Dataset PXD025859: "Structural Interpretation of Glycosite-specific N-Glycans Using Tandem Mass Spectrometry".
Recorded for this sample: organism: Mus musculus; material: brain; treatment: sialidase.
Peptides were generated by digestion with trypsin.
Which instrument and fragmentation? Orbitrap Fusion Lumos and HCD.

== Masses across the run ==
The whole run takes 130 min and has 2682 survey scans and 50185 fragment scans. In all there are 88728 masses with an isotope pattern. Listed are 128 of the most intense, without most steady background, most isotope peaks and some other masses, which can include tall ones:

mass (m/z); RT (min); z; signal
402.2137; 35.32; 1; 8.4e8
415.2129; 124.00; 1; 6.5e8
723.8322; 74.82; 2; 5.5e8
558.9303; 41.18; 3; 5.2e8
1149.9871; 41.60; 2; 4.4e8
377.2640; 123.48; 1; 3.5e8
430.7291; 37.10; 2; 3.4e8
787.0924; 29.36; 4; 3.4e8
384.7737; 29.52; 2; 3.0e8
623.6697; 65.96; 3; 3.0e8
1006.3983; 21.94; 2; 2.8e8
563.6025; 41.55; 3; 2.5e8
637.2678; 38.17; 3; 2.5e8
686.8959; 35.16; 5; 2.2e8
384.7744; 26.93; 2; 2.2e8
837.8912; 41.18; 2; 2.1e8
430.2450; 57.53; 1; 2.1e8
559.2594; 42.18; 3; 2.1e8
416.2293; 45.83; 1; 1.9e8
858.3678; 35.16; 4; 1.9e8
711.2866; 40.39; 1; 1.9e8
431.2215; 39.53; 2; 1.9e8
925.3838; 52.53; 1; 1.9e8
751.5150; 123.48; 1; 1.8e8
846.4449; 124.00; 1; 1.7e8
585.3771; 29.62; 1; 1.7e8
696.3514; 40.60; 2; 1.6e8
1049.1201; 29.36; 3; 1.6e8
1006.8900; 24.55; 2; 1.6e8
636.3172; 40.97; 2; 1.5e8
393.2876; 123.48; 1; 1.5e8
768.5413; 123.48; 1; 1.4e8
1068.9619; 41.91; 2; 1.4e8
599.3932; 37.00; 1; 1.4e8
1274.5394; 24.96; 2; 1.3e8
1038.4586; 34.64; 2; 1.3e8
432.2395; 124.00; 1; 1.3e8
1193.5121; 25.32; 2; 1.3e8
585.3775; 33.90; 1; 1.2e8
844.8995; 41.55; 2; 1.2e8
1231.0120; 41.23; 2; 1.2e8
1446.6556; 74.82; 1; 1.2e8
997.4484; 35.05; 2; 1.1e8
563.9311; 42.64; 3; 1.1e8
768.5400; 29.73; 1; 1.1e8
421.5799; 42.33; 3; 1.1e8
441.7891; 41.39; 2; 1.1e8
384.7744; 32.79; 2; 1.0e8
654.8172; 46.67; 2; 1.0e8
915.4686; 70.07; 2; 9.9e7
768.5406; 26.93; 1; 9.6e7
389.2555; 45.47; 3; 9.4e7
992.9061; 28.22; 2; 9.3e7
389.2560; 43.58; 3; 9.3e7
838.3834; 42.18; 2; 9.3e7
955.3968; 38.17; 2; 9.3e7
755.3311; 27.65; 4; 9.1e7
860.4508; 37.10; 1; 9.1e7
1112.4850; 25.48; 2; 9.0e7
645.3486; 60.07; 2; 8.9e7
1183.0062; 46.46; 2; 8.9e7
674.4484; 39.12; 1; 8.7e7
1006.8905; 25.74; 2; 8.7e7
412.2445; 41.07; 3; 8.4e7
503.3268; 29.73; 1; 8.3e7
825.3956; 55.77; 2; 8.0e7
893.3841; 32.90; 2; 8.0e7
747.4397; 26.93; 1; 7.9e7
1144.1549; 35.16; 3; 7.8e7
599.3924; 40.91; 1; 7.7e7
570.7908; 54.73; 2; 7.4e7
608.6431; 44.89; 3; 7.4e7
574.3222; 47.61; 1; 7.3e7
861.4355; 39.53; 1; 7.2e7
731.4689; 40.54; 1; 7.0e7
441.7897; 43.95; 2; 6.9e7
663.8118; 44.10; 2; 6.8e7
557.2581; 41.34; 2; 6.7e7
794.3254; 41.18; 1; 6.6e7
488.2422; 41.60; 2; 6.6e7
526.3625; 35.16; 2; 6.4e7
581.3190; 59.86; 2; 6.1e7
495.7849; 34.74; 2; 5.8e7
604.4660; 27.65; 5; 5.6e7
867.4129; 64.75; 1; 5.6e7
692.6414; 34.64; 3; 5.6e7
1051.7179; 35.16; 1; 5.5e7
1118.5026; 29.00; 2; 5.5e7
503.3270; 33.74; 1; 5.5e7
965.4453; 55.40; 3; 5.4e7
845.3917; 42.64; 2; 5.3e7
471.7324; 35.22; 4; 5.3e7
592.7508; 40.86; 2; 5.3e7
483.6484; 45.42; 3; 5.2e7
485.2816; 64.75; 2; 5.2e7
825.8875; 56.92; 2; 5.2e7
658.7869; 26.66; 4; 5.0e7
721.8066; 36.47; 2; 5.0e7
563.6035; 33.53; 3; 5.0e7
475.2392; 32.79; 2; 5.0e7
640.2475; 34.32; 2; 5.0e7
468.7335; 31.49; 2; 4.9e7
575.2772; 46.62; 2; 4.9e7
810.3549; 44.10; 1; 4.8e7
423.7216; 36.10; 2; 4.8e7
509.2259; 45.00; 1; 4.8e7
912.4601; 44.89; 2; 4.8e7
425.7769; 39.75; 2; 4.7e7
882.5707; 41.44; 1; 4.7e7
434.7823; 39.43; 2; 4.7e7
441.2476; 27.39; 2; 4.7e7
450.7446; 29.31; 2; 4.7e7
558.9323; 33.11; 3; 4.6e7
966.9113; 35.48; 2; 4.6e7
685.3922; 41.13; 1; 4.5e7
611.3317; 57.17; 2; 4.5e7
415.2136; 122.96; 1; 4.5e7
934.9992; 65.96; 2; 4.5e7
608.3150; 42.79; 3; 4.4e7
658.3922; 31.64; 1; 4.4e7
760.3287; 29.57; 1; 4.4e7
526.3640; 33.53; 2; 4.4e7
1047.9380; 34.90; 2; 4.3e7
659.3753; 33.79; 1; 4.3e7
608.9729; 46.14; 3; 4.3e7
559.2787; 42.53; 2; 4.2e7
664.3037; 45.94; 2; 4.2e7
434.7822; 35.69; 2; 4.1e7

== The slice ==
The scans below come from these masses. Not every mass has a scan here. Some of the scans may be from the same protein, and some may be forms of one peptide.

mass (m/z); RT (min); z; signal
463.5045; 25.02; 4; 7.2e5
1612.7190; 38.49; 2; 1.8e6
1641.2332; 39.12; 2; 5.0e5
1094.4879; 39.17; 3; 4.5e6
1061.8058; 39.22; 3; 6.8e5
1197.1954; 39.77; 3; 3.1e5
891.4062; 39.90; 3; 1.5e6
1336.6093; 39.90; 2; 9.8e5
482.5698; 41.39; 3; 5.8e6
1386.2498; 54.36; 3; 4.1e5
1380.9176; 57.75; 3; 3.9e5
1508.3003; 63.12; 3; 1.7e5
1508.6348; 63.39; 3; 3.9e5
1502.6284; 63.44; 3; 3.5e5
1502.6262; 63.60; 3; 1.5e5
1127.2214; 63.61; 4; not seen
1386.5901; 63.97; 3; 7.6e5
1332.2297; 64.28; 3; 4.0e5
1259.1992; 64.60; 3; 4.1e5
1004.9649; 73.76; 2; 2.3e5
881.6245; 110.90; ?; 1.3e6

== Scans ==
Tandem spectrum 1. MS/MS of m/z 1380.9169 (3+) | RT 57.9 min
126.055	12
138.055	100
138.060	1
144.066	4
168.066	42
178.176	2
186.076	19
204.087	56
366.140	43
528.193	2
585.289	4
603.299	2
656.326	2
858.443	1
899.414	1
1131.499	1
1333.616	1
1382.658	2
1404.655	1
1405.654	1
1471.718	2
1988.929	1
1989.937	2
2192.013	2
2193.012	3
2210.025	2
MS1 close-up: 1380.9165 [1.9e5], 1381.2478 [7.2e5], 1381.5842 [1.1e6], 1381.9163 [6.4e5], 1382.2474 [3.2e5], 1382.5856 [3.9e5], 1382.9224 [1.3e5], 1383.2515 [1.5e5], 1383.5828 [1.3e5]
Possible peptides: no peptide assigned

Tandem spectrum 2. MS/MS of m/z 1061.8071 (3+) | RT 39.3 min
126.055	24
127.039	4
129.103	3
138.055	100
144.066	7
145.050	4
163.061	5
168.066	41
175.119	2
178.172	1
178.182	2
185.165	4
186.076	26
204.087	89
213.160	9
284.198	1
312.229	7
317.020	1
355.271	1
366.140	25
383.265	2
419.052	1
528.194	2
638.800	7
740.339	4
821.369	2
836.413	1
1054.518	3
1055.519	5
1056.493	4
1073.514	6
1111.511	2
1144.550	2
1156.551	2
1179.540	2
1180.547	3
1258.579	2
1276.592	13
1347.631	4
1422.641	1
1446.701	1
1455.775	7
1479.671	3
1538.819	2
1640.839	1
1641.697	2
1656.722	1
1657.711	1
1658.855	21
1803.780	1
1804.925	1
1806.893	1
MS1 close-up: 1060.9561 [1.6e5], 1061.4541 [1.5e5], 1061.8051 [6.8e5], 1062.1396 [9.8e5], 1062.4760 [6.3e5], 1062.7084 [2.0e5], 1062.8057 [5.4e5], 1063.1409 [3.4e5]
Possible peptides:
#1 VLVAPPSEEANTTK plus an N-glycan near 1728 Da; its composition is open - 90%
Ion assignments: y1-H2O (129.103); HexNAc fragment oxonium (138.055); HexNAc fragment oxonium (144.066); HexNAc-2H2O oxonium (168.066); a2 (185.165); HexNAc-H2O oxonium (186.076); HexNAc oxonium (204.087); b2 (213.160); int(LVA) (284.198); b3 (312.229); a4 (355.271); HexHexNAc oxonium (366.140); b4 (383.265); Hex2HexNAc oxonium (528.194); y10-NH3 (1056.493); y10 (1073.514); y11 (1144.550); Y0 (1455.775); Y1 (1658.855); Y1+Fuc (1804.925)

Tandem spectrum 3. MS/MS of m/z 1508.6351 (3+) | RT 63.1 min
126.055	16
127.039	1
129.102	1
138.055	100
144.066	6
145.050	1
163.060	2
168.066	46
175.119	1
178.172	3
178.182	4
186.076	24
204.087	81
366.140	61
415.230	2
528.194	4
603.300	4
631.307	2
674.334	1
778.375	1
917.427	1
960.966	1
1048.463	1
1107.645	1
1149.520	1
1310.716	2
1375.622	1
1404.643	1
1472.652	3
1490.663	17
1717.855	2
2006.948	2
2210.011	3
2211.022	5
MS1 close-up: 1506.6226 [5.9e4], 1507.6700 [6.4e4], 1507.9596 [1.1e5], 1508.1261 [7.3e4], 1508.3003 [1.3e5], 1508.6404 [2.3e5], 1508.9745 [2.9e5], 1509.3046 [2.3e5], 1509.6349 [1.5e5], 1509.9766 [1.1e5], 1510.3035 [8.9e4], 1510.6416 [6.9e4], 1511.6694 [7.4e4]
Possible peptides:
#1 AVISMLNETMNEAPEETK carrying about 2515 Da of N-glycan of unsettled composition, taking the precursor as the M+2 isotope peak - 90%
Ion assignments: y1-H2O (129.102); HexNAc fragment oxonium (138.055); HexNAc fragment oxonium (144.066); HexNAc-2H2O oxonium (168.066); HexNAc-H2O oxonium (186.076); HexNAc oxonium (204.087); HexHexNAc oxonium (366.140); Hex2HexNAc oxonium (528.194); y5 (603.300); y6 (674.334); y8 (917.427); y9 (1048.463); y10 (1149.520); b13 (1404.643); Y0 (2006.948); Y1 (2210.011); Y1 isotope (2211.022)

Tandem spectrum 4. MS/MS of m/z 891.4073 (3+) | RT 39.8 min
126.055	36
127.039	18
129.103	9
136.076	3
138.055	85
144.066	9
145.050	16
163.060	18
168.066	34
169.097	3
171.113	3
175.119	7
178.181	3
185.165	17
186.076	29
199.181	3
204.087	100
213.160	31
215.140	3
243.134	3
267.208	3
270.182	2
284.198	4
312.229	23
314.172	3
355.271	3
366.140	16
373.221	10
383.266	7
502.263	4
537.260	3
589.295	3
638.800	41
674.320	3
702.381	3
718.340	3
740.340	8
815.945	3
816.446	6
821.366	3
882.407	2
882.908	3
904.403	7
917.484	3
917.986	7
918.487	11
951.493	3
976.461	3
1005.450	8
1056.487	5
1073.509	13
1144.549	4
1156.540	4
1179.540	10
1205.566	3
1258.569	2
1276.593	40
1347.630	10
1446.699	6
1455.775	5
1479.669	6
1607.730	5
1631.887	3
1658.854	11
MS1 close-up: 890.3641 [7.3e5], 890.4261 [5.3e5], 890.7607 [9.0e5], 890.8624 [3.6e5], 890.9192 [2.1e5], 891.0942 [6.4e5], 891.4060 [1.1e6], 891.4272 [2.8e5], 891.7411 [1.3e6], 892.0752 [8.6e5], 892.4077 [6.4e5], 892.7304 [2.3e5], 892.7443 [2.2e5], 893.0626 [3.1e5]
Possible peptides:
#1 VLVAPPSEEAN[Glycan:HexNAc2Hex5]TTK - 90%
Ion assignments: y1-H2O (129.103); HexNAc fragment oxonium (138.055); HexNAc fragment oxonium (144.066); HexNAc-2H2O oxonium (168.066); int(AP) (169.097); int(VA) (171.113); a2 (185.165); HexNAc-H2O oxonium (186.076); HexNAc oxonium (204.087); b2 (213.160); int(LVA) (284.198); b3 (312.229); a4 (355.271); HexHexNAc oxonium (366.140); b4 (383.266); y10^2+ (537.260); y9 (976.461); y10-NH3 (1056.487); y10 (1073.509); y11 (1144.549); Y0 (1455.775); Y1 (1658.854)

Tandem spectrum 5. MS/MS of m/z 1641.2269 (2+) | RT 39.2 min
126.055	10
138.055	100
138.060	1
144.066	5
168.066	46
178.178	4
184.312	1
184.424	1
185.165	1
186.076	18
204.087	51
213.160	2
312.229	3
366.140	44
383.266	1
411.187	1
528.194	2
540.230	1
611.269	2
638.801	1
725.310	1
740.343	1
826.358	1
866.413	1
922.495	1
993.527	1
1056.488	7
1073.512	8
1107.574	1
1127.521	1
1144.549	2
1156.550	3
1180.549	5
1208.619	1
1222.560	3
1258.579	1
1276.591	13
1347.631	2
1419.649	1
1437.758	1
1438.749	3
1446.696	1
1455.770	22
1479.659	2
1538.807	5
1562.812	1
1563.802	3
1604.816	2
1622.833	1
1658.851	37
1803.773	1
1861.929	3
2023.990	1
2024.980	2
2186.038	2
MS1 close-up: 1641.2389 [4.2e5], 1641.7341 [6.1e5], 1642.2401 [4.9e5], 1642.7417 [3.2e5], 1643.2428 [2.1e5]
Possible peptides:
#1 VLVAPPSEEAN[Glycan:HexNAc5Hex5]TTK - 90%
Ion assignments: HexNAc fragment oxonium (138.055); HexNAc fragment oxonium (144.066); HexNAc-2H2O oxonium (168.066); a2 (185.165); HexNAc-H2O oxonium (186.076); HexNAc oxonium (204.087); b2 (213.160); b3 (312.229); HexHexNAc oxonium (366.140); b4 (383.266); int(PPSE) (411.187); Hex2HexNAc oxonium (528.194); int(PPSEE) (540.230); int(PPSEEA) (611.269); b9 (922.495); b10 (993.527); y10-NH3 (1056.488); y10 (1073.512); b11 (1107.574); y11-NH3 (1127.521); y11 (1144.549); b12 (1208.619); Y0 (1455.770); Y1 (1658.851); Y2 (1861.929); Y3 (2023.990); Y3 isotope (2024.980); Y4 (2186.038)

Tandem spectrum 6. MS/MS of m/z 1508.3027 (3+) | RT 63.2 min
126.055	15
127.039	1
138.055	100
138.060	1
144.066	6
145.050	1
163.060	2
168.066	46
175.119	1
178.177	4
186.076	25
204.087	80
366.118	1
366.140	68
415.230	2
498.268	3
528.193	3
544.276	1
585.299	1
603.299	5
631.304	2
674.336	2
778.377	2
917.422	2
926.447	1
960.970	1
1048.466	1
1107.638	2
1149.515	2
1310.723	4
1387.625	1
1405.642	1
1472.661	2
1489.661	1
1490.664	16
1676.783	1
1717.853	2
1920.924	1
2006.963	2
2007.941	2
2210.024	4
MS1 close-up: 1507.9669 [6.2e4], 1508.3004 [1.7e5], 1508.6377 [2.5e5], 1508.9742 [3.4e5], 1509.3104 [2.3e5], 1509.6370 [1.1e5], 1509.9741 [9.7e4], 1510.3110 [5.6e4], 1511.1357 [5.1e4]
Possible peptides:
#1 AVISMLNETMNEAPEETK plus an N-glycan near 2515 Da; its composition is open, taking the precursor as the M+1 isotope peak - 90%
Ion assignments: HexNAc fragment oxonium (138.055); HexNAc fragment oxonium (144.066); HexNAc-2H2O oxonium (168.066); HexNAc-H2O oxonium (186.076); HexNAc oxonium (204.087); HexHexNAc oxonium (366.140); Hex2HexNAc oxonium (528.193); y5 (603.299); y6 (674.336); y8 (917.422); y9 (1048.466); y10 (1149.515); b13-NH3 (1387.625); Y0 (2006.963); Y1 (2210.024)

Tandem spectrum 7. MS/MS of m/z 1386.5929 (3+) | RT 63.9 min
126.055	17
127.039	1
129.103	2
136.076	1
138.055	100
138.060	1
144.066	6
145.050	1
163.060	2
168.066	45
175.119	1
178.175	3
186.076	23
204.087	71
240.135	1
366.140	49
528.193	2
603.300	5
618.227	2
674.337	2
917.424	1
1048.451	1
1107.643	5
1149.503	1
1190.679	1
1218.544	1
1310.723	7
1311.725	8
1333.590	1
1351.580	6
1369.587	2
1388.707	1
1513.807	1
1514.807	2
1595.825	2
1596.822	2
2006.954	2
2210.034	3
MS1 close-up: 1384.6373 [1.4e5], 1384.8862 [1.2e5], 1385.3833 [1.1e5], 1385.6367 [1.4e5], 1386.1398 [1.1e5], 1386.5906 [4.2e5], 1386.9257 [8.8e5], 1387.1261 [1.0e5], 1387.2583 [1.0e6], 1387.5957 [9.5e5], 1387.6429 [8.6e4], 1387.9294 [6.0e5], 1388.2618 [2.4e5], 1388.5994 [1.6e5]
Possible peptides:
#1 AVISMLNETMNEAPEETK, glycosylated (about 2150 Da of glycan, composition uncertain), taking the precursor as the M+1 isotope peak - 90%
Ion assignments: y1-H2O (129.103); HexNAc fragment oxonium (138.055); HexNAc fragment oxonium (144.066); HexNAc-2H2O oxonium (168.066); HexNAc-H2O oxonium (186.076); HexNAc oxonium (204.087); HexHexNAc oxonium (366.140); Hex2HexNAc oxonium (528.193); y5 (603.300); y6 (674.337); y8 (917.424); y9 (1048.451); y10 (1149.503); b12 (1333.590); Y0 (2006.954); Y1 (2210.034)

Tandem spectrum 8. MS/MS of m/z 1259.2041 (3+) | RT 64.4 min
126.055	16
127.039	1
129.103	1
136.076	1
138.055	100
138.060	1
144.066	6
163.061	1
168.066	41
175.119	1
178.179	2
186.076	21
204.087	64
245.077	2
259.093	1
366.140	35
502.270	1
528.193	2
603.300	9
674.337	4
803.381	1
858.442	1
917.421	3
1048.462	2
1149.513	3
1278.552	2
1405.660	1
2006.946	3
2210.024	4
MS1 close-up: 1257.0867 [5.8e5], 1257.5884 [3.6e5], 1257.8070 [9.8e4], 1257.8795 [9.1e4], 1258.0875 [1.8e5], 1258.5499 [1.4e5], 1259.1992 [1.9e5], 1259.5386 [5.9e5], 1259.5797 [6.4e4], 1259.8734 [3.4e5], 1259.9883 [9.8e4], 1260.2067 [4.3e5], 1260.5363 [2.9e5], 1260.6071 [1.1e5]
Possible peptides:
#1 AVISMLNETMNEAPEETK plus an N-glycan near 1769 Da; its composition is open - 90%
Ion assignments: y1-H2O (129.103); HexNAc fragment oxonium (138.055); HexNAc fragment oxonium (144.066); HexNAc-2H2O oxonium (168.066); HexNAc-H2O oxonium (186.076); HexNAc oxonium (204.087); int(EE) (259.093); HexHexNAc oxonium (366.140); b5 (502.270); Hex2HexNAc oxonium (528.193); y5 (603.300); y6 (674.337); y7 (803.381); b8 (858.442); y8 (917.421); y9 (1048.462); y10 (1149.513); y11 (1278.552); Y0 (2006.946); Y1 (2210.024)

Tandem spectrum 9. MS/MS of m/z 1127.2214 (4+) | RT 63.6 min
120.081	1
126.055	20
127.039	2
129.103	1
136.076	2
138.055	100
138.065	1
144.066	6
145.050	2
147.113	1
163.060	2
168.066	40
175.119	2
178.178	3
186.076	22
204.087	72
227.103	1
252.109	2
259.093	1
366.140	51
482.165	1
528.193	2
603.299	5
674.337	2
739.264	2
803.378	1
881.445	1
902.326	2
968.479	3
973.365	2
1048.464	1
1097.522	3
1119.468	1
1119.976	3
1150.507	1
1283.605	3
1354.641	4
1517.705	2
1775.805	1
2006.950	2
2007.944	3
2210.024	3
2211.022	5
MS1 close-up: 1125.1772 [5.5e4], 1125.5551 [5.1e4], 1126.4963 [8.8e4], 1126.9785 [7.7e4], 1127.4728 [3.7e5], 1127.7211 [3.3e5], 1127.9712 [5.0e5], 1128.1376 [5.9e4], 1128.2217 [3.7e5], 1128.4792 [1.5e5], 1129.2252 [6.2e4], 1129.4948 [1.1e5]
Possible peptides:
#1 AVISMLNETMNEAPEETK, glycosylated (about 2499 Da of glycan, composition uncertain) - 90%
Ion assignments: y1-H2O (129.103); HexNAc fragment oxonium (138.055); HexNAc fragment oxonium (144.066); y1 (147.113); HexNAc-2H2O oxonium (168.066); HexNAc-H2O oxonium (186.076); HexNAc oxonium (204.087); int(PE) (227.103); int(EE) (259.093); HexHexNAc oxonium (366.140); Hex2HexNAc oxonium (528.193); y5 (603.299); y6 (674.337); y7 (803.378); y9 (1048.464); Y0 (2006.950); Y0 isotope (2007.944); Y1 (2210.024); Y1 isotope (2211.022)

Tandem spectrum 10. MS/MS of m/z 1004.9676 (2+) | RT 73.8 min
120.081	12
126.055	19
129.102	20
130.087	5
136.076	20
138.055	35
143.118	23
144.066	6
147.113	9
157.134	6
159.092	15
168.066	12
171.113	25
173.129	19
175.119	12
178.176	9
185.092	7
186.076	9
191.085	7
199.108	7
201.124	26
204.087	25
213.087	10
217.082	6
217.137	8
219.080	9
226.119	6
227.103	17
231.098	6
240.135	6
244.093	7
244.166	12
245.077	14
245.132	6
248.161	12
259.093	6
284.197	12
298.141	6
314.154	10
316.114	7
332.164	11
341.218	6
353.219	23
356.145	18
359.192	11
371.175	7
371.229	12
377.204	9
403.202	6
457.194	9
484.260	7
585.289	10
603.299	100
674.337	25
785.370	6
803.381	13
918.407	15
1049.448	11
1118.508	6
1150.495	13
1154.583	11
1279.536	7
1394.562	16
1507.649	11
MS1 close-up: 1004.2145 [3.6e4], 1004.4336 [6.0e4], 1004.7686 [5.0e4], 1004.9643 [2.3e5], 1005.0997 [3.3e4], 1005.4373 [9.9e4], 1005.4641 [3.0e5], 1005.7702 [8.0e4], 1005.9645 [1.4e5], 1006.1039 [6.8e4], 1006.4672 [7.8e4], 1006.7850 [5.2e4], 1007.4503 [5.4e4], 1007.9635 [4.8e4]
Possible peptides:
#1 AVISMLN[Deamidated]ETMN[Deamidated]EAPEETK - 99%
Ion assignments: y1-H2O (129.102); y1-NH3 (130.087); a2 (143.118); y1 (147.113); b2 (171.113); int(IS-CO) (173.129); int(SM-CO) (191.085); int(PE-CO) (199.108); int(IS) (201.124); int(ET-H2O) (213.087); int(N[Deamidated]E-CO) (217.082); int(ML-CO) (217.137); int(SM) (219.080); int(PE) (227.103); int(ET) (231.098); int(N[Deamidated]E) (245.077); int(ML) (245.132); y2 (248.161); int(EE) (259.093); b3 (284.197); int(EAP) (298.141); int(ISM-H2O) (314.154); int(N[Deamidated]EA) (316.114); int(ISM) (332.164); b4-H2O (353.219); int(PEE) (356.145); y3-H2O (359.192); b4 (371.229); y3 (377.204); int(PEET) (457.194); b5-H2O (484.260); y5-H2O (585.289); y5 (603.299); y6 (674.337); y7-H2O (785.370); y7 (803.381); y8 (918.407); y9 (1049.448); y10 (1150.495); y11 (1279.536); y12 (1394.562); y13 (1507.649)

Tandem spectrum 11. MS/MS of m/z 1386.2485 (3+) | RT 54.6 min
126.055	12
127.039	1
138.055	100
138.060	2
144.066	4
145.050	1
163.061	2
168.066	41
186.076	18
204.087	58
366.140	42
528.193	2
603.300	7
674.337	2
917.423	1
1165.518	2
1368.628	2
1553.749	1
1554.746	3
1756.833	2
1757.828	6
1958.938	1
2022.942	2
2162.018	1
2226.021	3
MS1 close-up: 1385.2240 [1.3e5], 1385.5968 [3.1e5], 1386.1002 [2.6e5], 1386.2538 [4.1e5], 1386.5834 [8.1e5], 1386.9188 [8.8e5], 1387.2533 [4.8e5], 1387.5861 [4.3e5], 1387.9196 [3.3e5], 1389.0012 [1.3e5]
Possible peptides:
#1 AVISMLNETM[Oxidation]NEAPEETK plus an N-glycan near 2134 Da; its composition is open - 90%
Ion assignments: HexNAc fragment oxonium (138.055); HexNAc fragment oxonium (144.066); HexNAc-2H2O oxonium (168.066); HexNAc-H2O oxonium (186.076); HexNAc oxonium (204.087); HexHexNAc oxonium (366.140); Hex2HexNAc oxonium (528.193); y5 (603.300); y6 (674.337); y8 (917.423); y10 (1165.518); Y0 (2022.942); Y1 (2226.021)

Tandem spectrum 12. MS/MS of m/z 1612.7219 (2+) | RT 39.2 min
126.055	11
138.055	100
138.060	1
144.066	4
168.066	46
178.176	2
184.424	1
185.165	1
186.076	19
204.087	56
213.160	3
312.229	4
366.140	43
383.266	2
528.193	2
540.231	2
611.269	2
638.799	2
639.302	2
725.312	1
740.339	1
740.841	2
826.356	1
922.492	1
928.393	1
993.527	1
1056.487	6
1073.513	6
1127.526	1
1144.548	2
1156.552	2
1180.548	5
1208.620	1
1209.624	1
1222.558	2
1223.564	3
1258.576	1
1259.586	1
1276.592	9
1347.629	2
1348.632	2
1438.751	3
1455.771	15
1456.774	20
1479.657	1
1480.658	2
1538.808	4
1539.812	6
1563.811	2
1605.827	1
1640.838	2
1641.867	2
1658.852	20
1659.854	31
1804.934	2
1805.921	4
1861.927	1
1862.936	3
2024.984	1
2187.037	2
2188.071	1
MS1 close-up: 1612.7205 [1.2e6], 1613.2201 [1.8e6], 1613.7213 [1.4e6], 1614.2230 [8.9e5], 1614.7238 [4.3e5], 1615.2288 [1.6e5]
Possible peptides:
#1 VLVAPPSEEANTTK with an N-glycan of about 1769 Da, composition not settled - 90%
Ion assignments: HexNAc fragment oxonium (138.055); HexNAc fragment oxonium (144.066); HexNAc-2H2O oxonium (168.066); a2 (185.165); HexNAc-H2O oxonium (186.076); HexNAc oxonium (204.087); b2 (213.160); b3 (312.229); HexHexNAc oxonium (366.140); b4 (383.266); Hex2HexNAc oxonium (528.193); int(PPSEE) (540.231); int(PPSEEA) (611.269); b9 (922.492); b10 (993.527); y10-NH3 (1056.487); y10 (1073.513); y11-NH3 (1127.526); y11 (1144.548); b12 (1208.620); b12 isotope (1209.624); Y0 (1455.771); Y0 isotope (1456.774); Y1 (1658.852); Y1 isotope (1659.854); Y2 (1861.927); Y2 isotope (1862.936)

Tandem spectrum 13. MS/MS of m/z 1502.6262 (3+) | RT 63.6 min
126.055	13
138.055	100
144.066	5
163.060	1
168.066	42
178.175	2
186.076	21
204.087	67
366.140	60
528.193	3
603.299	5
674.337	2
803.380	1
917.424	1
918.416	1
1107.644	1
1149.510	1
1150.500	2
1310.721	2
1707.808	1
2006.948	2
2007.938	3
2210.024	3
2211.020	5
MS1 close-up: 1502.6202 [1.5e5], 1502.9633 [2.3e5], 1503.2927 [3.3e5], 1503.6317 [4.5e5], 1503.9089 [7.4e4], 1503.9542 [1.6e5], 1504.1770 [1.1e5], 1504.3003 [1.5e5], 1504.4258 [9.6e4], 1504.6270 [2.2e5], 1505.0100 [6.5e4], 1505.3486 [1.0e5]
Possible peptides:
#1 AVISMLNETMNEAPEETK plus an N-glycan near 2499 Da; its composition is open - 90%
Ion assignments: HexNAc fragment oxonium (138.055); HexNAc fragment oxonium (144.066); HexNAc-2H2O oxonium (168.066); HexNAc-H2O oxonium (186.076); HexNAc oxonium (204.087); HexHexNAc oxonium (366.140); Hex2HexNAc oxonium (528.193); y5 (603.299); y6 (674.337); y7 (803.380); y8 (917.424); y10 (1149.510); Y0 (2006.948); Y0 isotope (2007.938); Y1 (2210.024); Y1 isotope (2211.020)

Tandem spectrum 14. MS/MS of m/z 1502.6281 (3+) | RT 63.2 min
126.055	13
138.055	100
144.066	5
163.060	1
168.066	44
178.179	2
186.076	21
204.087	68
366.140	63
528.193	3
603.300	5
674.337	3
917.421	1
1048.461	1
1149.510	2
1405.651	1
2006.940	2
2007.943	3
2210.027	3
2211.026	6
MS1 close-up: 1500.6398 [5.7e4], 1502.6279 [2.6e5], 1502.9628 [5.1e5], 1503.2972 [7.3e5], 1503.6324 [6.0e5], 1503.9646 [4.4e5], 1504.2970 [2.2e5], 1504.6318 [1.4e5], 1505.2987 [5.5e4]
Possible peptides:
#1 AVISMLNETMNEAPEETK, glycosylated (about 2499 Da of glycan, composition uncertain) - 90%
Ion assignments: HexNAc fragment oxonium (138.055); HexNAc fragment oxonium (144.066); HexNAc-2H2O oxonium (168.066); HexNAc-H2O oxonium (186.076); HexNAc oxonium (204.087); HexHexNAc oxonium (366.140); Hex2HexNAc oxonium (528.193); y5 (603.300); y6 (674.337); y8 (917.421); y9 (1048.461); y10 (1149.510); Y0 (2006.940); Y0 isotope (2007.943); Y1 (2210.027); Y1 isotope (2211.026)

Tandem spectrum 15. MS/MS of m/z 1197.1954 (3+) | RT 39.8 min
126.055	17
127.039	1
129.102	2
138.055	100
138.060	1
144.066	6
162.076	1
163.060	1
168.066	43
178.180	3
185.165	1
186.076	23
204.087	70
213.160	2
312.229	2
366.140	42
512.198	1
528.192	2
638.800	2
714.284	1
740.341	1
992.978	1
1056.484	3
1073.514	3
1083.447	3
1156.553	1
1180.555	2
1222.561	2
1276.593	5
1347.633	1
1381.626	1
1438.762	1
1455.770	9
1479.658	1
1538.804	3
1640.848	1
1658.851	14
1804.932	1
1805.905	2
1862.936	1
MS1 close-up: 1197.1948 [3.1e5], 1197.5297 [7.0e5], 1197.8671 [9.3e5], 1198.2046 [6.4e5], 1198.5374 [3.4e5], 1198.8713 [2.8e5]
Possible peptides:
#1 VLVAPPSEEANTTK, glycosylated (about 2134 Da of glycan, composition uncertain) - 90%
Ion assignments: y1-H2O (129.102); HexNAc fragment oxonium (138.055); HexNAc fragment oxonium (144.066); HexNAc-2H2O oxonium (168.066); a2 (185.165); HexNAc-H2O oxonium (186.076); HexNAc oxonium (204.087); b2 (213.160); b3 (312.229); HexHexNAc oxonium (366.140); HexHexNAcFuc oxonium (512.198); Hex2HexNAc oxonium (528.192); y10-NH3 (1056.484); y10 (1073.514); Y0 (1455.770); Y1 (1658.851); Y1+Fuc (1804.932)

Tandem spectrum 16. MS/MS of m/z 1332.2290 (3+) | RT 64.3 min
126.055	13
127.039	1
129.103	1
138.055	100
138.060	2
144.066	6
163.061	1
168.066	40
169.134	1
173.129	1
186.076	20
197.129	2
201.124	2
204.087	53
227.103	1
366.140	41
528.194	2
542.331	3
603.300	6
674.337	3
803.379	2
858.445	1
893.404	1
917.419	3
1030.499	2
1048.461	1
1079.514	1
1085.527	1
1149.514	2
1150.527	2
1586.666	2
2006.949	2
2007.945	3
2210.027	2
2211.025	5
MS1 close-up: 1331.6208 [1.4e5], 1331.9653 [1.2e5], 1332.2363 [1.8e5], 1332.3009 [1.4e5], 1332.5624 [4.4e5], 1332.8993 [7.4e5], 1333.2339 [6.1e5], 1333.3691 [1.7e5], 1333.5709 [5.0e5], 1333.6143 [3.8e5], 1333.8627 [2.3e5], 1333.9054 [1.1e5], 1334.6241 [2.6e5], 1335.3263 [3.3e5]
Possible peptides:
#1 AVISMLN[Glycan:HexNAc5Hex6]ETMNEAPEETK - 90%
Ion assignments: y1-H2O (129.103); HexNAc fragment oxonium (138.055); HexNAc fragment oxonium (144.066); HexNAc-2H2O oxonium (168.066); int(IS-CO) (173.129); HexNAc-H2O oxonium (186.076); int(IS) (201.124); HexNAc oxonium (204.087); int(PE) (227.103); HexHexNAc oxonium (366.140); Hex2HexNAc oxonium (528.194); y5 (603.300); y6 (674.337); y7 (803.379); b8 (858.445); y8 (917.419); y9 (1048.461); y10 (1149.514); y10 isotope (1150.527); Y0 (2006.949); Y0 isotope (2007.945); Y1 (2210.027); Y1 isotope (2211.025)

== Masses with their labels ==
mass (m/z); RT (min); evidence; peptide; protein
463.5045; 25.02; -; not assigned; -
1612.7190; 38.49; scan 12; VLVAPPSEEANTTK, glycosylated (about 1769 Da of glycan, composition uncertain); Slc1a2
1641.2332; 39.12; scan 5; VLVAPPSEEAN[Glycan:HexNAc5Hex5]TTK; Slc1a2
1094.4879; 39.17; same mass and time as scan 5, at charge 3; VLVAPPSEEAN[Glycan:HexNAc5Hex5]TTK; Slc1a2
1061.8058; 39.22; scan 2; VLVAPPSEEANTTK with an N-glycan of about 1728 Da, composition not settled; Slc1a2
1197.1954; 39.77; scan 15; VLVAPPSEEANTTK plus an N-glycan near 2134 Da; its composition is open; Slc1a2
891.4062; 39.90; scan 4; VLVAPPSEEAN[Glycan:HexNAc2Hex5]TTK; Slc1a2
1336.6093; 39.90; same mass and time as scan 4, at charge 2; VLVAPPSEEAN[Glycan:HexNAc2Hex5]TTK; Slc1a2
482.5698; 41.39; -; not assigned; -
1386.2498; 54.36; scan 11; AVISMLNETM[Oxidation]NEAPEETK plus an N-glycan near 2134 Da; its composition is open; Slc1a2
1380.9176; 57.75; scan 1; not assigned; -
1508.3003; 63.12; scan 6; AVISMLNETMNEAPEETK carrying about 2515 Da of N-glycan of unsettled composition, taking the precursor as the M+1 isotope peak; Slc1a2
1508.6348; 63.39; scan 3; AVISMLNETMNEAPEETK, glycosylated (about 2515 Da of glycan, composition uncertain), taking the precursor as the M+2 isotope peak; Slc1a2
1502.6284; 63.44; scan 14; AVISMLNETMNEAPEETK plus an N-glycan near 2499 Da; its composition is open; Slc1a2
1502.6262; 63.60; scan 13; AVISMLNETMNEAPEETK with an N-glycan of about 2499 Da, composition not settled; Slc1a2
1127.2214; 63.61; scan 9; AVISMLNETMNEAPEETK, glycosylated (about 2499 Da of glycan, composition uncertain); Slc1a2
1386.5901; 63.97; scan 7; AVISMLNETMNEAPEETK carrying about 2150 Da of N-glycan of unsettled composition, taking the precursor as the M+1 isotope peak; Slc1a2
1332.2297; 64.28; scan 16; AVISMLN[Glycan:HexNAc5Hex6]ETMNEAPEETK; Slc1a2
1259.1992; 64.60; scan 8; AVISMLNETMNEAPEETK plus an N-glycan near 1769 Da; its composition is open; Slc1a2
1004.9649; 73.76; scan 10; AVISMLN[Deamidated]ETMN[Deamidated]EAPEETK; Slc1a2
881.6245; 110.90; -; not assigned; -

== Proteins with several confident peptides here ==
- Scans 2, 3, 4, 5, 6, 7, 8, 9, 10, 11, 12, 13, 14, 15 and 16: 2 peptides of Excitatory amino acid transporter 2 (Slc1a2, P43006). These scans cover residues 195-226 of its 572 residues.